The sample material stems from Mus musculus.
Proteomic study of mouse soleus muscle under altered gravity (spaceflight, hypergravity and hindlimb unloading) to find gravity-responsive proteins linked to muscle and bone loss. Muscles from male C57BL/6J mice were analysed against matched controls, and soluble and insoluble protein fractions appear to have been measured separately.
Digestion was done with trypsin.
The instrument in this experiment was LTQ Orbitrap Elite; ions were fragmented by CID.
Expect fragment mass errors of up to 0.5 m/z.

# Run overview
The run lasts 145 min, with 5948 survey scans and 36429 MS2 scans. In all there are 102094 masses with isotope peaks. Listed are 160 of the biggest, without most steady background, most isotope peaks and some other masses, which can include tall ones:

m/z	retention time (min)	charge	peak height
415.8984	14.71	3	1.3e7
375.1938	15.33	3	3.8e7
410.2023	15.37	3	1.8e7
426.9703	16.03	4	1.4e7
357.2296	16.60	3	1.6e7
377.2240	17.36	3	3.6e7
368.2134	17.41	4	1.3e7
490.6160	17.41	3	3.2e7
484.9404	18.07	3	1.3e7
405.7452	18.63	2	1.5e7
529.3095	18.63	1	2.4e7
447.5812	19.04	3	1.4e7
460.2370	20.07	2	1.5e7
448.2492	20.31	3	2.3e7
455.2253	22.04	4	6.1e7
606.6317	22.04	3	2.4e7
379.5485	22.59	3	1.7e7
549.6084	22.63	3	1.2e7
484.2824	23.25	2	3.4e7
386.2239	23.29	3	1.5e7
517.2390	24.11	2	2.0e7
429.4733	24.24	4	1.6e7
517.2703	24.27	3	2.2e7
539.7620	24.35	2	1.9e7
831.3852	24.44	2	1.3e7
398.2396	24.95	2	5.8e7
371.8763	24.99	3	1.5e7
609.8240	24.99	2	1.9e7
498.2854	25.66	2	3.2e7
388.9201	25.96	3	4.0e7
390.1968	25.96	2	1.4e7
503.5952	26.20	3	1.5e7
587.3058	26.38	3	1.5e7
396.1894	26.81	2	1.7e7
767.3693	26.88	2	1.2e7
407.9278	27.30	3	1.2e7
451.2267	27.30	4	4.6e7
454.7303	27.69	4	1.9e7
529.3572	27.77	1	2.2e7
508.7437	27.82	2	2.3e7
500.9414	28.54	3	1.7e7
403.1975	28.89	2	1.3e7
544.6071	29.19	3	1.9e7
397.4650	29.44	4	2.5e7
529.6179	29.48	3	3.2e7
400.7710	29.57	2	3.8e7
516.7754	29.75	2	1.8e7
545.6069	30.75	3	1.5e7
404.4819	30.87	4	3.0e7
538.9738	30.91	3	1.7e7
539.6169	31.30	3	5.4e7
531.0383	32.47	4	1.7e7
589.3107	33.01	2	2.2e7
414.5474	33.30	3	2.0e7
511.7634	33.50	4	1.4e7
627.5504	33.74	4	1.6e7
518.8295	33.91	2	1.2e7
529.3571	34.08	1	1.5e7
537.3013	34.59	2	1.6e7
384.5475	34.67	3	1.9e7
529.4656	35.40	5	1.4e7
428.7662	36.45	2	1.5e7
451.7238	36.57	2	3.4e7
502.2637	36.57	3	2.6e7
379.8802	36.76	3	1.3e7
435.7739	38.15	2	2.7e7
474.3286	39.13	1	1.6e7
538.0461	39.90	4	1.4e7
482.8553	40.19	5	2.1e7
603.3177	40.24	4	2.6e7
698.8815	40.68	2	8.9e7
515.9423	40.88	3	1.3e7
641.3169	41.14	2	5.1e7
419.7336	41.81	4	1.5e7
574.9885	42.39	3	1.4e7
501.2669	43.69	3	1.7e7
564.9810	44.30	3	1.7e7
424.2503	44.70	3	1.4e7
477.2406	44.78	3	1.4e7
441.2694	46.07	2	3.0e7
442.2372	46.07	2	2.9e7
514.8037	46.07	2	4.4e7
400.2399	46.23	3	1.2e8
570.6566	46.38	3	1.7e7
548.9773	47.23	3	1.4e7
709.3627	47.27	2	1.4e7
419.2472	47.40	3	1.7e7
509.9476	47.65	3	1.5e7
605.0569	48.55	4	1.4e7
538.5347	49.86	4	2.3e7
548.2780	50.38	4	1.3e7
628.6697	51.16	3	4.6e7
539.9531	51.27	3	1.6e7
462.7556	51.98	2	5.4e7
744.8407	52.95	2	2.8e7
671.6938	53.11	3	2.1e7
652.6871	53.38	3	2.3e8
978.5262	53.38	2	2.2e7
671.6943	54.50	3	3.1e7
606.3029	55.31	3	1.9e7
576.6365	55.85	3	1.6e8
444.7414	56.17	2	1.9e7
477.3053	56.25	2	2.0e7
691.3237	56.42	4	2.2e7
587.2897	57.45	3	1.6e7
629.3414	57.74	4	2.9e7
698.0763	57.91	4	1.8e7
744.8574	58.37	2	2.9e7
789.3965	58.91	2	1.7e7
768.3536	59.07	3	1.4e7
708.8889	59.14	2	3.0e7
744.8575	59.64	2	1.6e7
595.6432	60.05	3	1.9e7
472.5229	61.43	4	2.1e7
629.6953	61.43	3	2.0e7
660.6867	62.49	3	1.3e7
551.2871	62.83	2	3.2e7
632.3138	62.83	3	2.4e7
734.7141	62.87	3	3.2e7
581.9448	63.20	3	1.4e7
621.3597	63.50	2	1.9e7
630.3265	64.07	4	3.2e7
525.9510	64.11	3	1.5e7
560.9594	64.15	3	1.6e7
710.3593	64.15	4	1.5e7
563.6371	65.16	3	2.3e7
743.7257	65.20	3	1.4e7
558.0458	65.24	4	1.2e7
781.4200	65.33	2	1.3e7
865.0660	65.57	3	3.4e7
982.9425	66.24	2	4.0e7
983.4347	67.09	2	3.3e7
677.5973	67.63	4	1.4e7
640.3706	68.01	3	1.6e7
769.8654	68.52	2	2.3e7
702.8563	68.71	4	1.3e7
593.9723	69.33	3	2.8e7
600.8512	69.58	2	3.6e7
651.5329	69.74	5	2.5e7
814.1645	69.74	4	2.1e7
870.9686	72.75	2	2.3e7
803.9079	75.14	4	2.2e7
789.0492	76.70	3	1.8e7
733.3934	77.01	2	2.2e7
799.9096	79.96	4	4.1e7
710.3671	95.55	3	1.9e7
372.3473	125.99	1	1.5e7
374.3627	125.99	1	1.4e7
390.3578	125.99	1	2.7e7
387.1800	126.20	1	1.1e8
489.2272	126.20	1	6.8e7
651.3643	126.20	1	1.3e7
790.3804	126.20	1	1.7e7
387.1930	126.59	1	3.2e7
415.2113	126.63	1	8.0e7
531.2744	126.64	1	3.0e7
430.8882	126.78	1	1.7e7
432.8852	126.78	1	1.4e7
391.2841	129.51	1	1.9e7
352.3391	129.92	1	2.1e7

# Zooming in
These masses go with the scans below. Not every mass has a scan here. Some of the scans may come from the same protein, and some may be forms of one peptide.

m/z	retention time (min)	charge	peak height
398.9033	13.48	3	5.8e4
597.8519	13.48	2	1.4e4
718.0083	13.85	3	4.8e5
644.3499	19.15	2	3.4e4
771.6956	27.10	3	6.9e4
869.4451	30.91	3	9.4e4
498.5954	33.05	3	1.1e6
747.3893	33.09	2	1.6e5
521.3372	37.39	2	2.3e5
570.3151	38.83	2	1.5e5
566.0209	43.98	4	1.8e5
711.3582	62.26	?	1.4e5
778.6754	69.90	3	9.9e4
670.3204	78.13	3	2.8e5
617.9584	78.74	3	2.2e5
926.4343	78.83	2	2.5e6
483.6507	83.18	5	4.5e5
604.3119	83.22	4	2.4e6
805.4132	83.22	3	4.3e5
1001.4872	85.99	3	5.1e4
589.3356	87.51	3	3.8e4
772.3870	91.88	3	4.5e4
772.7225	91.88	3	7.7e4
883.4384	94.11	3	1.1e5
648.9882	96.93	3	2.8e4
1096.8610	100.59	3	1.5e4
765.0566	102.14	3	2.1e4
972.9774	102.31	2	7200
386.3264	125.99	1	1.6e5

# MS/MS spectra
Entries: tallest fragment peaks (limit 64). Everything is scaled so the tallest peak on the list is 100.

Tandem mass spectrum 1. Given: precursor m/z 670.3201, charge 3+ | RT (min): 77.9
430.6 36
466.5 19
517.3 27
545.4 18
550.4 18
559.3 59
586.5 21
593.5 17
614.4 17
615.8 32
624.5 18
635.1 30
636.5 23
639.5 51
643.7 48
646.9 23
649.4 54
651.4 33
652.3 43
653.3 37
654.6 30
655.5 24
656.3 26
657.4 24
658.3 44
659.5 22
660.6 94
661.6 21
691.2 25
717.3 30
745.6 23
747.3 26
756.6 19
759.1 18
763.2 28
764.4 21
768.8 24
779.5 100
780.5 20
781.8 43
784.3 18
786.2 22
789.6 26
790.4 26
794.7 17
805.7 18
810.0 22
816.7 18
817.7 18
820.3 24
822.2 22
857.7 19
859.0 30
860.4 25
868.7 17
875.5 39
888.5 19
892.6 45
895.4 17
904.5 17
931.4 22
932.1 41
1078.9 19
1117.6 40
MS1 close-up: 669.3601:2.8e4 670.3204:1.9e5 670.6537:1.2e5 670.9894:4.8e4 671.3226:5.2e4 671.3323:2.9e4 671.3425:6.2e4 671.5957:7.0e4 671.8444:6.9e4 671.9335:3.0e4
Proposed peptide: RSGEGQ[Deamidated]EDAGELDFSGLLK
Assignment confidence: fair
Next best: R[Deamidated]SGEGQEDAGELDFSGLLK (speculative)
Same sequence; the site is what is uncertain.
Explained peaks (top candidate): [(430.6, "y4+"), (466.5, "b9++"), (517.3, "y5+"), (559.3, "b11++"), (615.8, "b12++"), (747.3, "b14++"), (779.5, "y7+"), (780.5, "y7+ iso1"), (860.4, "b8+"), (875.5, "b17++"), (892.6, "y8+"), (931.4, "b9+"), (932.1, "b18++"), (1078.9, "y10+"), (1117.6, "b11+")]

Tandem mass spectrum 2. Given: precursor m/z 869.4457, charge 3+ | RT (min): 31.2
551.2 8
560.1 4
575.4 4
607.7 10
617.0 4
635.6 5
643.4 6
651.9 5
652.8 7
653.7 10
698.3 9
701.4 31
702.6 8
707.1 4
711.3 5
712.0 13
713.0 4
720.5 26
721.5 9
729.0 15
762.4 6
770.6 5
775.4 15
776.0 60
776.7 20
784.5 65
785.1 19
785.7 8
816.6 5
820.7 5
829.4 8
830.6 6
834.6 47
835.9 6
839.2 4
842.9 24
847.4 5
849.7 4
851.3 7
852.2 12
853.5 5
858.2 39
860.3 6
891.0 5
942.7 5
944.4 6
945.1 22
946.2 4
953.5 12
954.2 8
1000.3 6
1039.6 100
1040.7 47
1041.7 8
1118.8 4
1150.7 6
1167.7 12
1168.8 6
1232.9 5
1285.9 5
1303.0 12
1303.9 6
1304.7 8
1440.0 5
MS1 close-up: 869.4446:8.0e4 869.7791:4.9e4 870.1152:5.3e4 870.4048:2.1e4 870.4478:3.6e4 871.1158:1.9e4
Proposed peptide: QGHREPVQGEIAHQPLQPTGPSSR
Assignment confidence: good
Explained peaks: [(651.9, "b12++"), (652.8, "y12++"), (701.4, "y7+"), (702.6, "y7+ iso1"), (720.5, "b13++"), (775.4, "b14-H2O++"), (784.5, "b14++"), (829.4, "y8+"), (953.5, "b17++"), (1000.3, "y19++"), (1039.6, "y10+"), (1040.7, "y10+ iso1"), (1150.7, "y11-NH3+"), (1167.7, "y11+"), (1168.8, "y11+ iso1"), (1304.7, "y12+")]

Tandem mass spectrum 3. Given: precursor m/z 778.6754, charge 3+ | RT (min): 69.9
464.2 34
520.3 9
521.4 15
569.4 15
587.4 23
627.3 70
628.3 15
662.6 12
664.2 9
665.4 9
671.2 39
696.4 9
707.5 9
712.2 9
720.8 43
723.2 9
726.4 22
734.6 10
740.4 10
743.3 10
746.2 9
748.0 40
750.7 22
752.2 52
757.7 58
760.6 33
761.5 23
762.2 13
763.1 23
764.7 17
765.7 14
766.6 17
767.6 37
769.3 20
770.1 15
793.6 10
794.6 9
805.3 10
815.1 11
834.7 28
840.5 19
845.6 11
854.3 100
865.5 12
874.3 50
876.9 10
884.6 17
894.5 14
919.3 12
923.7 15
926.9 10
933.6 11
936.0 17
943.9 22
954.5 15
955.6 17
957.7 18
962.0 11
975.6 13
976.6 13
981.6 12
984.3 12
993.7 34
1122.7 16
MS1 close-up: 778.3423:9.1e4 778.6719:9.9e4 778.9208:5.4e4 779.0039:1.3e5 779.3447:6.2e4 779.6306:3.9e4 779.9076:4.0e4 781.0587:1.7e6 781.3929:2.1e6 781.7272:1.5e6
Proposed peptide: TSLADVC[Carbamidomethyl]FVEEQ[Deamidated]NNVYC[Carbamidomethyl]ER
Assignment confidence: tentative
Next best: TSLADVC[Carbamidomethyl]FVEEQN[Deamidated]NVYC[Carbamidomethyl]ER (tentative)
Same sequence; the site is what is uncertain.
Explained peaks (top candidate): [(464.2, "y3+"), (569.4, "b6-H2O+"), (587.4, "b6+"), (627.3, "y4+"), (628.3, "y4+ iso1"), (671.2, "y10++"), (720.8, "y11++"), (726.4, "y5+"), (748.0, "b13++"), (840.5, "y6+"), (854.3, "b15++"), (874.3, "y13++"), (894.5, "b8+"), (936.0, "b16++"), (954.5, "y7+"), (981.6, "y15++"), (993.7, "b9+")]

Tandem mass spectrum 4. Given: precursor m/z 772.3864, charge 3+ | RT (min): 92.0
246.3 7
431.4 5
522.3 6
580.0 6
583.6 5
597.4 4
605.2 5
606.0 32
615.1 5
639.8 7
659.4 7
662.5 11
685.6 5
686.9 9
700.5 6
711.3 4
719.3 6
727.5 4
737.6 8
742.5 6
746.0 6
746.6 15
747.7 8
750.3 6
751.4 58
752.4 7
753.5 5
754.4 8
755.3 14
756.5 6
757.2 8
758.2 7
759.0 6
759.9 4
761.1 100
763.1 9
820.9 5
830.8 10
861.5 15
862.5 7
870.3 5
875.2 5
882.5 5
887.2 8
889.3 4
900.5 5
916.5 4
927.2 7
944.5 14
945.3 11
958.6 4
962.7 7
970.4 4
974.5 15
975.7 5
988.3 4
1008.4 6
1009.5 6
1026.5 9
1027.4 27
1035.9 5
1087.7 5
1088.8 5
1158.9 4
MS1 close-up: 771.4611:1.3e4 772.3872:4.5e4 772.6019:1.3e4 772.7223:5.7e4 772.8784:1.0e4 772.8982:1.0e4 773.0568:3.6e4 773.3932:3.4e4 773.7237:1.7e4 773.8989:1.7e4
Proposed peptide: [Carbamidomethyl]-QNKDLMELQALIDSHFEAR
Assignment confidence: tentative
Next best: QNK[Carbamidomethyl]DLMELQALIDSHFEAR (speculative)
Same sequence; the site is what is uncertain.
Explained peaks (top candidate): [(246.3, "y2+"), (522.3, "y4+"), (606.0, "b10-H2O++"), (615.1, "b10++"), (659.4, "y5+"), (662.5, "b11-H2O++"), (700.5, "y12++"), (746.6, "y6+"), (747.7, "y6+ iso1"), (830.8, "y14++"), (861.5, "y7+"), (862.5, "y7+ iso1"), (887.2, "y15++"), (916.5, "b7+"), (944.5, "y16++"), (974.5, "y8+"), (975.7, "y8+ iso1"), (1026.5, "b17-H2O++"), (1087.7, "y9+")]

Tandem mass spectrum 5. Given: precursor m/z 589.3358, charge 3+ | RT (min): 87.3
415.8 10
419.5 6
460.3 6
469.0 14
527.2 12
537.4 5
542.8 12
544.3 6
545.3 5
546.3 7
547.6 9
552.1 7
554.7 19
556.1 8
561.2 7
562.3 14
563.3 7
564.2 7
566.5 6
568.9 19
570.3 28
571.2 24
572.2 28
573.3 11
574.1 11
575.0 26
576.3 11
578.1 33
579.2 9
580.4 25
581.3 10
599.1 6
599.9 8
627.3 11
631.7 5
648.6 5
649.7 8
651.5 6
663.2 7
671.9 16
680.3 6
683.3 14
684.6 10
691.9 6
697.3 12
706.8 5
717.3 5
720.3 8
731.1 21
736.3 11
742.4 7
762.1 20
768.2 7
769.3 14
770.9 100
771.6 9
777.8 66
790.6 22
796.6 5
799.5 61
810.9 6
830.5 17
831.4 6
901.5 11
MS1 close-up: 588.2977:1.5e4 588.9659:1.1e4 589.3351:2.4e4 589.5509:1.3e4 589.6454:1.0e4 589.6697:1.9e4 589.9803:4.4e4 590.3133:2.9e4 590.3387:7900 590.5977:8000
Proposed peptide: VLGK[Carbamidomethyl]LPSLAFLYMEK
Assignment confidence: tentative
Next best: [Carbamidomethyl]-VLGKLPSLAFLYMEK (speculative)
Same sequence; the site is what is uncertain.
Explained peaks (top candidate): [(469.0, "b9++"), (570.3, "y4+"), (599.1, "b11++"), (599.9, "y10++"), (683.3, "y5+"), (777.8, "y13++"), (830.5, "y6+"), (831.4, "y6+ iso1"), (901.5, "y7+")]

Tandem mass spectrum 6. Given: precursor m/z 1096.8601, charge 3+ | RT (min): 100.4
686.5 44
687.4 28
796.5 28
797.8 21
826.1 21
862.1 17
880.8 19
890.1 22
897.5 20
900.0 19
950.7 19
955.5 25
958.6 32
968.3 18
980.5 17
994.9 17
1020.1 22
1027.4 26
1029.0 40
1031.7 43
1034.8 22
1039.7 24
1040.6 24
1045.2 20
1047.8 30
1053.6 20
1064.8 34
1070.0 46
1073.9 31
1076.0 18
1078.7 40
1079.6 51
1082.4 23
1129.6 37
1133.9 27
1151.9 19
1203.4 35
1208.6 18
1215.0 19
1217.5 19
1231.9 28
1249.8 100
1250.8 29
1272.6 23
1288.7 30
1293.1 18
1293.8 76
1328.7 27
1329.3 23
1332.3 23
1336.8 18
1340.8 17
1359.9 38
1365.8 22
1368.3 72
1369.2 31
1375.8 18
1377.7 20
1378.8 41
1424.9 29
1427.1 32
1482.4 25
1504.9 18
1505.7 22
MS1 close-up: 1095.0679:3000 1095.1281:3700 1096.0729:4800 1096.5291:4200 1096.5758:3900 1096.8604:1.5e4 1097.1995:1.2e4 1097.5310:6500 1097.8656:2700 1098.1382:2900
Proposed peptide: GSLFQVASLQDC[Carbamidomethyl]FLQQSEPLAATSTGDFNR via the M+1 peak
Assignment confidence: tentative
Explained peaks: [(796.5, "y7+"), (797.8, "y15++"), (897.5, "y8+"), (955.5, "b17++"), (1020.1, "b18++"), (1031.7, "b10+"), (1039.7, "y10+"), (1151.9, "b21-H2O++"), (1249.8, "y12+ or y22++"), (1288.7, "b12-H2O+"), (1293.1, "y23++"), (1328.7, "y24++"), (1340.8, "b25++"), (1378.8, "y13+"), (1427.1, "b27++")]

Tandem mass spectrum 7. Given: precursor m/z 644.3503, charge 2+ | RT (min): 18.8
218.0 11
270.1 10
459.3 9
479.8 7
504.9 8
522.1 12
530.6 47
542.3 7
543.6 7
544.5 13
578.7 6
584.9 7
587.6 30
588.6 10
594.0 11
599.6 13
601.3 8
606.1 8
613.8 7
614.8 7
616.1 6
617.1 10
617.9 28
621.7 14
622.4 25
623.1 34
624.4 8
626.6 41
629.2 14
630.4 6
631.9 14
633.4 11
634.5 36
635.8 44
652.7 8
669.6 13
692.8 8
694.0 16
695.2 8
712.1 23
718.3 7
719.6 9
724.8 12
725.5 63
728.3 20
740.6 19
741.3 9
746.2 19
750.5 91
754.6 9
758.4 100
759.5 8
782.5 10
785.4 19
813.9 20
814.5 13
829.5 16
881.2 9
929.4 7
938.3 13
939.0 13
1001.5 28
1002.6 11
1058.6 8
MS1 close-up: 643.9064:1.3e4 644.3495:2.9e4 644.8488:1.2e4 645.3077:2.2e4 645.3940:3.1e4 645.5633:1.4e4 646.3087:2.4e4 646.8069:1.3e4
Proposed peptide: none found

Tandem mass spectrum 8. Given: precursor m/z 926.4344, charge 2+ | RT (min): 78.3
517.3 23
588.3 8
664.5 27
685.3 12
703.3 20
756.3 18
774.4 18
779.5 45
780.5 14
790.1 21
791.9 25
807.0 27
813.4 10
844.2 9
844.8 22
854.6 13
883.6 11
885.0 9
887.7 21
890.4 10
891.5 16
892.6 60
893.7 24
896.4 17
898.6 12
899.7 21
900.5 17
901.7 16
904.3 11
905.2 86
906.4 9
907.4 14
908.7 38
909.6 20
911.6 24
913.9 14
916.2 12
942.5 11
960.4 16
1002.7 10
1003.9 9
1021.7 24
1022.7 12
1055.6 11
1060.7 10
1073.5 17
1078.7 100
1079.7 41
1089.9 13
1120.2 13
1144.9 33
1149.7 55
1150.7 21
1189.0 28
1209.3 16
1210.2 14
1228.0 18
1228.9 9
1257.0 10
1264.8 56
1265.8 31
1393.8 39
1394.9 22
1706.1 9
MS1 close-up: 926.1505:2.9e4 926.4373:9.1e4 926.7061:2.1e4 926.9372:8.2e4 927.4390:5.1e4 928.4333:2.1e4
Proposed peptide: SGEGQEDAGELDFSGLLK
Assignment confidence: firm
Explained peaks: [(517.3, "y5+"), (588.3, "b6+"), (664.5, "y6+"), (685.3, "b7-H2O+"), (703.3, "b7+"), (756.3, "b8-H2O+"), (774.4, "b8+"), (779.5, "y7+"), (780.5, "y7+ iso1"), (790.1, "y15++"), (813.4, "b9-H2O+"), (854.6, "y16++"), (892.6, "y8+"), (893.7, "y8+ iso1"), (942.5, "b10-H2O+"), (960.4, "b10+"), (1021.7, "y9+"), (1022.7, "y9+ iso1"), (1055.6, "b11-H2O+"), (1073.5, "b11+"), (1078.7, "y10+"), (1079.7, "y10+ iso1"), (1149.7, "y11+"), (1150.7, "y11+ iso1"), (1264.8, "y12+"), (1265.8, "y12+ iso1"), (1393.8, "y13+"), (1394.9, "y13+ iso1")]

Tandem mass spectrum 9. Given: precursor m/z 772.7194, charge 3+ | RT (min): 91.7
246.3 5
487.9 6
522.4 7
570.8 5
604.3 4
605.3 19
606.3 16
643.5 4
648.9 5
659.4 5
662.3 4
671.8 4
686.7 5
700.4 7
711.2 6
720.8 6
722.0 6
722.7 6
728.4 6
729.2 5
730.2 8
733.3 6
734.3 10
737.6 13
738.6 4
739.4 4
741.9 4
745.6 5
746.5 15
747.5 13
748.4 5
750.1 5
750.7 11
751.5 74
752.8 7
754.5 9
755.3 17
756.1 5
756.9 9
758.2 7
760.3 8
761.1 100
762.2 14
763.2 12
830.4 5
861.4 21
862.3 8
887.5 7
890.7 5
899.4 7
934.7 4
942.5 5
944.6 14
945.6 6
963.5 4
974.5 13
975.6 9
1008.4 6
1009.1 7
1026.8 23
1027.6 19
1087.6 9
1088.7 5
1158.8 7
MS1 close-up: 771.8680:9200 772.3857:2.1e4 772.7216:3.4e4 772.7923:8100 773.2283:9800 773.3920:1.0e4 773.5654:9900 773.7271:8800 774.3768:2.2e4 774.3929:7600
Proposed peptide: QNK[Carboxymethyl]DLMELQALIDSHFEAR
Assignment confidence: speculative
Explained peaks: [(246.3, "y2+"), (522.4, "y4+"), (659.4, "y5+"), (671.8, "b11++"), (700.4, "y12++"), (730.2, "y18+++"), (746.5, "y6+"), (830.4, "y14++"), (861.4, "y7+"), (862.3, "y7+ iso1"), (899.4, "b7-H2O+"), (944.6, "y16++"), (974.5, "y8+"), (975.6, "y8+ iso1"), (1087.6, "y9+"), (1088.7, "y9+ iso1")]

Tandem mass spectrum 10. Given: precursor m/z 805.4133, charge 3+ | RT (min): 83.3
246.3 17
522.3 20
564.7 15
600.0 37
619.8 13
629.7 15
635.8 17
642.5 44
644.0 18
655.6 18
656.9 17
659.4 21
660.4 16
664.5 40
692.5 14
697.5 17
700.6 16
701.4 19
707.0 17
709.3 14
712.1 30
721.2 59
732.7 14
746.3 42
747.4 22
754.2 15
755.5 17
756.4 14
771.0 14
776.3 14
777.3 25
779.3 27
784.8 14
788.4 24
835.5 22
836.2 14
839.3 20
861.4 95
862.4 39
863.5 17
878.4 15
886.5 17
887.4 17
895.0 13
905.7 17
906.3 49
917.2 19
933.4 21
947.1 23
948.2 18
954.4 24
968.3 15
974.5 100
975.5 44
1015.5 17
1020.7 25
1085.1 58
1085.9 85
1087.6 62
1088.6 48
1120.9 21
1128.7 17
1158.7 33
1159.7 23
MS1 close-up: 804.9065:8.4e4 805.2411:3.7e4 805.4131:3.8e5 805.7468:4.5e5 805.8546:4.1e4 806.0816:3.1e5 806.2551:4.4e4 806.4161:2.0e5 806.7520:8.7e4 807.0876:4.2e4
Proposed peptide: RQNKDLMELQALIDSHFEAR
Assignment confidence: firm
Explained peaks: [(246.3, "y2+"), (522.3, "y4+"), (619.8, "b10-H2O++"), (644.0, "y11++"), (659.4, "y5+"), (664.5, "b11++"), (700.6, "y12++"), (712.1, "b12-H2O++"), (721.2, "b12++"), (746.3, "y6+"), (747.4, "y6+ iso1"), (755.5, "b6+"), (861.4, "y7+"), (862.4, "y7+ iso1"), (886.5, "b7+"), (947.1, "b16++"), (974.5, "y8+"), (975.5, "y8+ iso1"), (1015.5, "b8+"), (1020.7, "b17++"), (1085.1, "b18++"), (1087.6, "y9+"), (1088.6, "y9+ iso1"), (1128.7, "b9+"), (1158.7, "y10+"), (1159.7, "y10+ iso1")]

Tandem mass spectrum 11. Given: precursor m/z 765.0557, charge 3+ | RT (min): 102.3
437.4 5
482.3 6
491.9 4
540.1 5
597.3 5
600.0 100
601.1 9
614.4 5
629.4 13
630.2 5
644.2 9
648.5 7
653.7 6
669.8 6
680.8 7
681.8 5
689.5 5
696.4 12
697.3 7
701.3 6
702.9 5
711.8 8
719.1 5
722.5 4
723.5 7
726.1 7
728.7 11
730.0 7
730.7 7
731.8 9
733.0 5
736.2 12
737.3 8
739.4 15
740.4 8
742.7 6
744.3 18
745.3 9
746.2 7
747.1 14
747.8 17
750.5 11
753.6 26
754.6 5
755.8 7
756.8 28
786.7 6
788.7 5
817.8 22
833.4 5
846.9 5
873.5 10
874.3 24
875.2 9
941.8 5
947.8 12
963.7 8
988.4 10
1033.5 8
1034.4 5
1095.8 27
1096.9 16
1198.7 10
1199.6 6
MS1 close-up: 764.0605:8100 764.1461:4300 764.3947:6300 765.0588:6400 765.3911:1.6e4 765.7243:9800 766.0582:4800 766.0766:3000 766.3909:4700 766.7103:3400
Proposed peptide: LDGNFLKPPIPLDLMM[Oxidation]C[Carbamidomethyl]FR
Assignment confidence: good
Next best: LDGNFLKPPIPLDLM[Oxidation]MC[Carbamidomethyl]FR (speculative)
Same sequence; the site is what is uncertain.
Explained peaks (top candidate): [(482.3, "y3+"), (491.9, "b9++"), (600.0, "y9++"), (629.4, "y4+"), (753.6, "y12++"), (788.7, "b7+"), (817.8, "y13++"), (873.5, "y6+"), (874.3, "y14++"), (947.8, "y15++"), (988.4, "y7+"), (1095.8, "b10+"), (1096.9, "b10+ iso1"), (1198.7, "y9+"), (1199.6, "y9+ iso1")]

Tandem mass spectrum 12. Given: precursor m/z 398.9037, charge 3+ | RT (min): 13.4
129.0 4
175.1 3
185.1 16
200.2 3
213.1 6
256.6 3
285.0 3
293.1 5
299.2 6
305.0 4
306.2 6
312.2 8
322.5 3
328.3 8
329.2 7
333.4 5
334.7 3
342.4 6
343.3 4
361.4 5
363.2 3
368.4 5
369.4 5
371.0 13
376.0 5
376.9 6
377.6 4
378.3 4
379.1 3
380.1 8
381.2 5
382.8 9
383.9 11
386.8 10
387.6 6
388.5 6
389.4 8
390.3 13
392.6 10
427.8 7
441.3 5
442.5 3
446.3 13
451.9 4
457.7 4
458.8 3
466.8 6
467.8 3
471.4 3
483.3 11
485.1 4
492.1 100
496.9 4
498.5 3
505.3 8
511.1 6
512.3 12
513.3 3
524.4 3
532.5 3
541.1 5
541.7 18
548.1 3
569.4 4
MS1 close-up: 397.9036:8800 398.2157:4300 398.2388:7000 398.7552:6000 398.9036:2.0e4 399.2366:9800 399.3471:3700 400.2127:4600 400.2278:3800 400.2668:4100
Proposed peptide: LVKDKVAEHR
Assignment confidence: firm
Explained peaks: [(175.1, "y1+"), (185.1, "a2+"), (213.1, "b2+"), (312.2, "y2+"), (328.3, "y8+++"), (441.3, "y3+"), (492.1, "y8++"), (512.3, "y4+"), (513.3, "y4+ iso1"), (541.7, "y9++")]

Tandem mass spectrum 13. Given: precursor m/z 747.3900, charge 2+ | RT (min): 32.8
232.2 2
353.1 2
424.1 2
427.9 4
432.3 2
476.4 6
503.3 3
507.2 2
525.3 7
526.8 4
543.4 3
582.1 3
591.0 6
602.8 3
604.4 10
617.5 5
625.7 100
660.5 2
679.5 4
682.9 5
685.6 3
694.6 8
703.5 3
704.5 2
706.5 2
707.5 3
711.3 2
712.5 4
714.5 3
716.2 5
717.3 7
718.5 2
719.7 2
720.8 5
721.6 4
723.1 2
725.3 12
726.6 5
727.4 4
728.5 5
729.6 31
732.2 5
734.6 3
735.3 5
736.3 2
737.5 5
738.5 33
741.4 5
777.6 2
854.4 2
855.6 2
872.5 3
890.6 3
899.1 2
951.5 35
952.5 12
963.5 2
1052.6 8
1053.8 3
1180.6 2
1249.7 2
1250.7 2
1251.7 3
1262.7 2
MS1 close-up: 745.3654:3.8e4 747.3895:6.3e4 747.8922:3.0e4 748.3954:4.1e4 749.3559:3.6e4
Proposed peptide: EIAGATPHITAAEGR
Assignment confidence: firm
Explained peaks: [(232.2, "y2+"), (353.1, "b4-H2O+"), (427.9, "y8++"), (432.3, "y4+"), (476.4, "y9++"), (503.3, "y5+"), (525.3, "b6-H2O+"), (543.4, "b6+"), (591.0, "y12++"), (604.4, "y6+"), (717.3, "y7+"), (738.5, "p-H2O++"), (854.4, "y8+"), (872.5, "b9-H2O+"), (890.6, "b9+"), (951.5, "y9+"), (952.5, "y9+ iso1"), (1052.6, "y10+"), (1053.8, "y10+ iso1"), (1251.7, "y13+"), (1262.7, "b13+")]

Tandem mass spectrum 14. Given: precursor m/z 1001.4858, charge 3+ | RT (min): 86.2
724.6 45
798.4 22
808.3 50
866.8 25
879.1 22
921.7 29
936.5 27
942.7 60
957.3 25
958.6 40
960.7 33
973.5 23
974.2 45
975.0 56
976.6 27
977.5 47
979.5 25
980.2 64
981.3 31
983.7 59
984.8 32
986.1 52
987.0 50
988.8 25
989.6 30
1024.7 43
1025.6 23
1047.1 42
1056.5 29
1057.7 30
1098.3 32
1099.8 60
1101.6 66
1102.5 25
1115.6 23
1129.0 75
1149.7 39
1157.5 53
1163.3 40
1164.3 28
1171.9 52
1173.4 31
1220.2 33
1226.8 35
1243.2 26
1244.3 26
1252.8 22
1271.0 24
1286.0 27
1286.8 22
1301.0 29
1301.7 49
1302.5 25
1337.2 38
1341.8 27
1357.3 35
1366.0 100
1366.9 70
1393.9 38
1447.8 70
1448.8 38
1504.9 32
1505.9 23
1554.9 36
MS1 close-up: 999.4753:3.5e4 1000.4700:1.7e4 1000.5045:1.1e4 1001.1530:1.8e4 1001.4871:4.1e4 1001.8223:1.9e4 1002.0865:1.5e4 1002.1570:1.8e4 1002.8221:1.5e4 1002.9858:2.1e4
Proposed peptide: no reliable match

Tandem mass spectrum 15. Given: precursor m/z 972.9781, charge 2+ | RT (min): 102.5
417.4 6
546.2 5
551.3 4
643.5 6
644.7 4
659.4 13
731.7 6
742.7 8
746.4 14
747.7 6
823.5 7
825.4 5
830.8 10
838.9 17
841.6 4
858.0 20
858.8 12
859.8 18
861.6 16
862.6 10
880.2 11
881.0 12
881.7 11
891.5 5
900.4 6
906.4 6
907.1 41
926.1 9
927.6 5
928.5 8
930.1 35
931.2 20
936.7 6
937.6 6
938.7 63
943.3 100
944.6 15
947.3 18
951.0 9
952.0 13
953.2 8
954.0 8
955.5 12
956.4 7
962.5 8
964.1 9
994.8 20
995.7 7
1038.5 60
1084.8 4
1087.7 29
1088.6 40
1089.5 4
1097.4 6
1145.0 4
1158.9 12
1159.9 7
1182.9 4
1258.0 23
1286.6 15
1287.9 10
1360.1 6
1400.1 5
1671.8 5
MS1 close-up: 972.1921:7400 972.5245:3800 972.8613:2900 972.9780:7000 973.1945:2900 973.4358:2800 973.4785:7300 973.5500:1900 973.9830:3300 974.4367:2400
Proposed peptide: [Carbamidomethyl]-DLMELQALIDSHFEAR
Assignment confidence: speculative
Next best: D[Carbamidomethyl]LMELQALIDSHFEAR (speculative); DLM[Carbamidomethyl]ELQALIDSHFEAR (speculative)
Same sequence; the site is what is uncertain.
Explained peaks (top candidate): [(417.4, "b3+"), (546.2, "b4+"), (659.4, "b5+ or y5+"), (746.4, "y6+"), (830.8, "y14++"), (861.6, "y7+"), (862.6, "y7+ iso1"), (964.1, "p-H2O++"), (1084.8, "b9+"), (1087.7, "y9+"), (1286.6, "y11+ or b11+"), (1671.8, "a14+")]

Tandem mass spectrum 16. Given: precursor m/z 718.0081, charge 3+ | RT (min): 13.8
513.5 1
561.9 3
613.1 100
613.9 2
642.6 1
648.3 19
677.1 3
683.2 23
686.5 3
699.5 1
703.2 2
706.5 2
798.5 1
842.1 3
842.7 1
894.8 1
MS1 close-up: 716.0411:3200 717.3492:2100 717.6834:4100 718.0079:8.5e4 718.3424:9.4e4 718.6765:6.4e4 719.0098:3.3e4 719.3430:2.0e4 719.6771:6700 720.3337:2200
Proposed peptide: unidentified

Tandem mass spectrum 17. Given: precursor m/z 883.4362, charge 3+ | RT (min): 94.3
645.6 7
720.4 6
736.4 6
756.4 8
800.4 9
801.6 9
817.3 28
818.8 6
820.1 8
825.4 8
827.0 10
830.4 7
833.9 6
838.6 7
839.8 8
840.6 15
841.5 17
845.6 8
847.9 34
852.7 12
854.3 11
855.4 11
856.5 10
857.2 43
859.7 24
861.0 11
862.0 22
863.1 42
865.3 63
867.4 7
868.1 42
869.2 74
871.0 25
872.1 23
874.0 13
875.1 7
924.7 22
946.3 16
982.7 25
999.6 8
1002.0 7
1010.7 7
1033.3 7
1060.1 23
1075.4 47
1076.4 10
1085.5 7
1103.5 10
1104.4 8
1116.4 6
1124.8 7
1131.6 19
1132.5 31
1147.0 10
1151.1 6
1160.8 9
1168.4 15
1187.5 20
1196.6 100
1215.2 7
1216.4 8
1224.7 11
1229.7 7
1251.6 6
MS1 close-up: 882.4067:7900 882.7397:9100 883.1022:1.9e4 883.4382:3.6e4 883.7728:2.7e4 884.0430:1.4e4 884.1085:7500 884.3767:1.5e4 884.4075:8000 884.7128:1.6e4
Proposed peptide: AK[Carboxymethyl]ELWDTLYQLETDKFEFGEK
Assignment confidence: speculative
Explained peaks: [(756.4, "y6+"), (817.3, "y13++"), (825.4, "b13++"), (867.4, "y7-NH3+"), (874.0, "y14++ or b14-H2O++"), (924.7, "y15++"), (999.6, "y8+"), (1075.4, "y17++"), (1131.6, "y18++"), (1229.7, "y10+"), (1251.6, "b20++")]

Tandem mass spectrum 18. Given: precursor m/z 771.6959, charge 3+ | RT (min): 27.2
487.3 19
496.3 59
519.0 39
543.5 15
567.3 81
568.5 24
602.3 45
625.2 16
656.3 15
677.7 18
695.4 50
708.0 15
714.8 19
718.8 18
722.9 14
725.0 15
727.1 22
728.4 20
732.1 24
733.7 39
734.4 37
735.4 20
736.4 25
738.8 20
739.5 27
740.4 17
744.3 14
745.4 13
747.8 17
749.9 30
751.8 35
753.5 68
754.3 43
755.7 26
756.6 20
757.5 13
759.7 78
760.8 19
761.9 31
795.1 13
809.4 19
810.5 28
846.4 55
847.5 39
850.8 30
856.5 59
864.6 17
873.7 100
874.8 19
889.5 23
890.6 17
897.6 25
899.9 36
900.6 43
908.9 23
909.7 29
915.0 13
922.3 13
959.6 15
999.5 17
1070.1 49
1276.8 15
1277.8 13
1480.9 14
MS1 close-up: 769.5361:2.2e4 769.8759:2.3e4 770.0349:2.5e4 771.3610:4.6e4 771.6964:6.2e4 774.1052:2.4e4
Proposed peptide: ASRGDDEDISTEFGHKAPSHR via the M+1 peak
Assignment confidence: firm
Explained peaks: [(487.3, "b5+"), (496.3, "y4+"), (519.0, "y9++"), (567.3, "y5+"), (568.5, "y5+ iso1"), (602.3, "b6+"), (677.7, "y12++"), (695.4, "y6+"), (718.8, "y19+++"), (725.0, "y13-H2O++"), (732.1, "b14-H2O++"), (733.7, "y13++"), (747.8, "y20+++"), (809.4, "b15++"), (846.4, "b8+"), (847.5, "b8+ iso1"), (864.6, "b16-H2O++"), (873.7, "b16++"), (889.5, "y8+"), (890.6, "y8+ iso1"), (899.9, "b17-H2O++"), (908.9, "b17++"), (999.5, "y18++")]

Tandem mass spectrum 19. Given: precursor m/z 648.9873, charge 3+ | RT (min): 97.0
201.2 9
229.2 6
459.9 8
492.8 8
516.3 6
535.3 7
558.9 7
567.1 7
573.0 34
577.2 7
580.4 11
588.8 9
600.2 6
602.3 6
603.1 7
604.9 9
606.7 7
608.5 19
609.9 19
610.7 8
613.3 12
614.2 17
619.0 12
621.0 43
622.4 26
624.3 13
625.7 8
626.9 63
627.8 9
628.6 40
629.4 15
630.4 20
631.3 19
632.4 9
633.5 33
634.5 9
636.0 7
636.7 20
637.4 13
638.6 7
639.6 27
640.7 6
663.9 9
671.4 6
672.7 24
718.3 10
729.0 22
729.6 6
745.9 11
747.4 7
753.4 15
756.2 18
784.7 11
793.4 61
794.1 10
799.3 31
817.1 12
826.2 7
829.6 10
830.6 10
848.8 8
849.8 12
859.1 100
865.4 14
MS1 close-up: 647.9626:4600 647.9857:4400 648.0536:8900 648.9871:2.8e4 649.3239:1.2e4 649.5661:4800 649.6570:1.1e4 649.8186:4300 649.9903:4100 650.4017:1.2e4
Proposed peptide: DLMELQALID[Carbamidomethyl]SHFEAR
Assignment confidence: tentative
Next best: DLMELQALIDSH[Carbamidomethyl]FEAR (speculative); DLMELQALIDSHFE[Carbamidomethyl]AR (speculative)
Same sequence; the site is what is uncertain.
Explained peaks (top candidate): [(201.2, "a2+"), (459.9, "y7++"), (516.3, "y8++"), (573.0, "y9++"), (602.3, "b5+"), (608.5, "y10++"), (672.7, "y11++"), (729.0, "y12++"), (793.4, "y13++"), (859.1, "y14++")]

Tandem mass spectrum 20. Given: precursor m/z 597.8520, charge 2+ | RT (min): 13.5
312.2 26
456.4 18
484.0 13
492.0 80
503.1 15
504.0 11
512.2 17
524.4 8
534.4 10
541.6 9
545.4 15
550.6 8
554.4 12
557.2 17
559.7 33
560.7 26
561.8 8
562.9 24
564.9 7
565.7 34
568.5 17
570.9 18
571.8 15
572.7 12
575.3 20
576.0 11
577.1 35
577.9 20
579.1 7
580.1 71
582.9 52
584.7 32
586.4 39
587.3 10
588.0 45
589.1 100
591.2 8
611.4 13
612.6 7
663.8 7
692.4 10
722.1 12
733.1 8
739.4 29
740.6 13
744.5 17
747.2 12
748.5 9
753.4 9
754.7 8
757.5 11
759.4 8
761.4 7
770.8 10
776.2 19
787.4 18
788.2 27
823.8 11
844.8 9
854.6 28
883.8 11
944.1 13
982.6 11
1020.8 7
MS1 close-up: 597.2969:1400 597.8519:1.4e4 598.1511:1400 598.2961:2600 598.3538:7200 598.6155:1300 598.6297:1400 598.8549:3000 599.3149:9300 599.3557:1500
The same neutral mass as scan 12, at another charge and at about the same time. Shared peaks include that scan's y2+, y4+, y8++ and y9++.
Proposed peptide: LVKDKVAEHR
Assignment confidence: firm
Explained peaks: [(312.2, "y2+"), (456.4, "b4+"), (492.0, "y8++"), (512.2, "y4+"), (541.6, "y9++"), (584.7, "b5+"), (589.1, "p-H2O++"), (611.4, "y5+"), (739.4, "y6+"), (740.6, "y6+ iso1"), (754.7, "b7+"), (854.6, "y7+"), (982.6, "y8+"), (1020.8, "b9+")]

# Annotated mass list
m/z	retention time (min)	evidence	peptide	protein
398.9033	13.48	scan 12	LVKDKVAEHR	a variant or close relative of Lamc1
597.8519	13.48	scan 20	LVKDKVAEHR	a variant or close relative of Lamc1
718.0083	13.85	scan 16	unknown	-
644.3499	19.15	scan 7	unknown	-
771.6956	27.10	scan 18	ASRGDDEDISTEFGHKAPSHR via the M+1 peak	Hrc
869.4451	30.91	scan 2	QGHREPVQGEIAHQPLQPTGPSSR	Hrc
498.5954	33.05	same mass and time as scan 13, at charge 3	EIAGATPHITAAEGR	Immt
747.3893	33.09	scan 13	EIAGATPHITAAEGR	Immt
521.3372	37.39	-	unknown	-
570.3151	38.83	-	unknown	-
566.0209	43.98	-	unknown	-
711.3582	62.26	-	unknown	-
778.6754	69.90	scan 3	TSLADVC[Carbamidomethyl]FVEEQ[Deamidated]NNVYC[Carbamidomethyl]ER (site uncertain)	Ldb3
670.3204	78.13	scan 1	RSGEGQ[Deamidated]EDAGELDFSGLLK (site uncertain)	Mybpc1
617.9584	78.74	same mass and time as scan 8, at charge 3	SGEGQEDAGELDFSGLLK	Mybpc1
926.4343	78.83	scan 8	SGEGQEDAGELDFSGLLK	Mybpc1
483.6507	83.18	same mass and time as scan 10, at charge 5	RQNKDLMELQALIDSHFEAR	Tnnt3
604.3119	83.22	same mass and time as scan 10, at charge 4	RQNKDLMELQALIDSHFEAR	Tnnt3
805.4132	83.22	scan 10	RQNKDLMELQALIDSHFEAR	Tnnt3
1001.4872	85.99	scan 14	unknown	-
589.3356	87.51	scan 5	VLGK[Carbamidomethyl]LPSLAFLYMEK (only a guess)	Prelp, if the peptide is right
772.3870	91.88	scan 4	[Carbamidomethyl]-QNKDLMELQALIDSHFEAR (uncertain)	Tnnt3, if the peptide is right
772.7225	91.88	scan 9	QNK[Carboxymethyl]DLMELQALIDSHFEAR (only a guess)	Tnnt3, if the peptide is right
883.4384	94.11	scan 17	AK[Carboxymethyl]ELWDTLYQLETDKFEFGEK (only a guess)	Tnnt3, if the peptide is right
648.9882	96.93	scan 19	DLMELQALID[Carbamidomethyl]SHFEAR (site uncertain)	Tnnt3
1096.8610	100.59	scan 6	GSLFQVASLQDC[Carbamidomethyl]FLQQSEPLAATSTGDFNR via the M+1 peak (uncertain)	Thbs4, if the peptide is right
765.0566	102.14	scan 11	LDGNFLKPPIPLDLMM[Oxidation]C[Carbamidomethyl]FR (site uncertain)	Prelp
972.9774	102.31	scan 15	[Carbamidomethyl]-DLMELQALIDSHFEAR (only a guess)	Tnnt3, if the peptide is right
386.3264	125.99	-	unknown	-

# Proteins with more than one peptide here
- Scans 1 and 8: 2 peptides of Myosin-binding protein C, slow-type (Mybpc1, A0A571BEN1). These scans cover residues 164-182 of its 1139 residues.
- Scans 2 and 18: 2 peptides of Histidine rich calcium binding protein (Hrc, G5E8J6). These scans cover residues 465-485 and 495-518 of its 738 residues.
- Scans 10 and 19: 2 peptides of Troponin T, fast skeletal muscle (Tnnt3, Q9QZ47). These scans cover residues 77-96 of its 272 residues. Scans 4, 9, 15 and 17 may belong here too.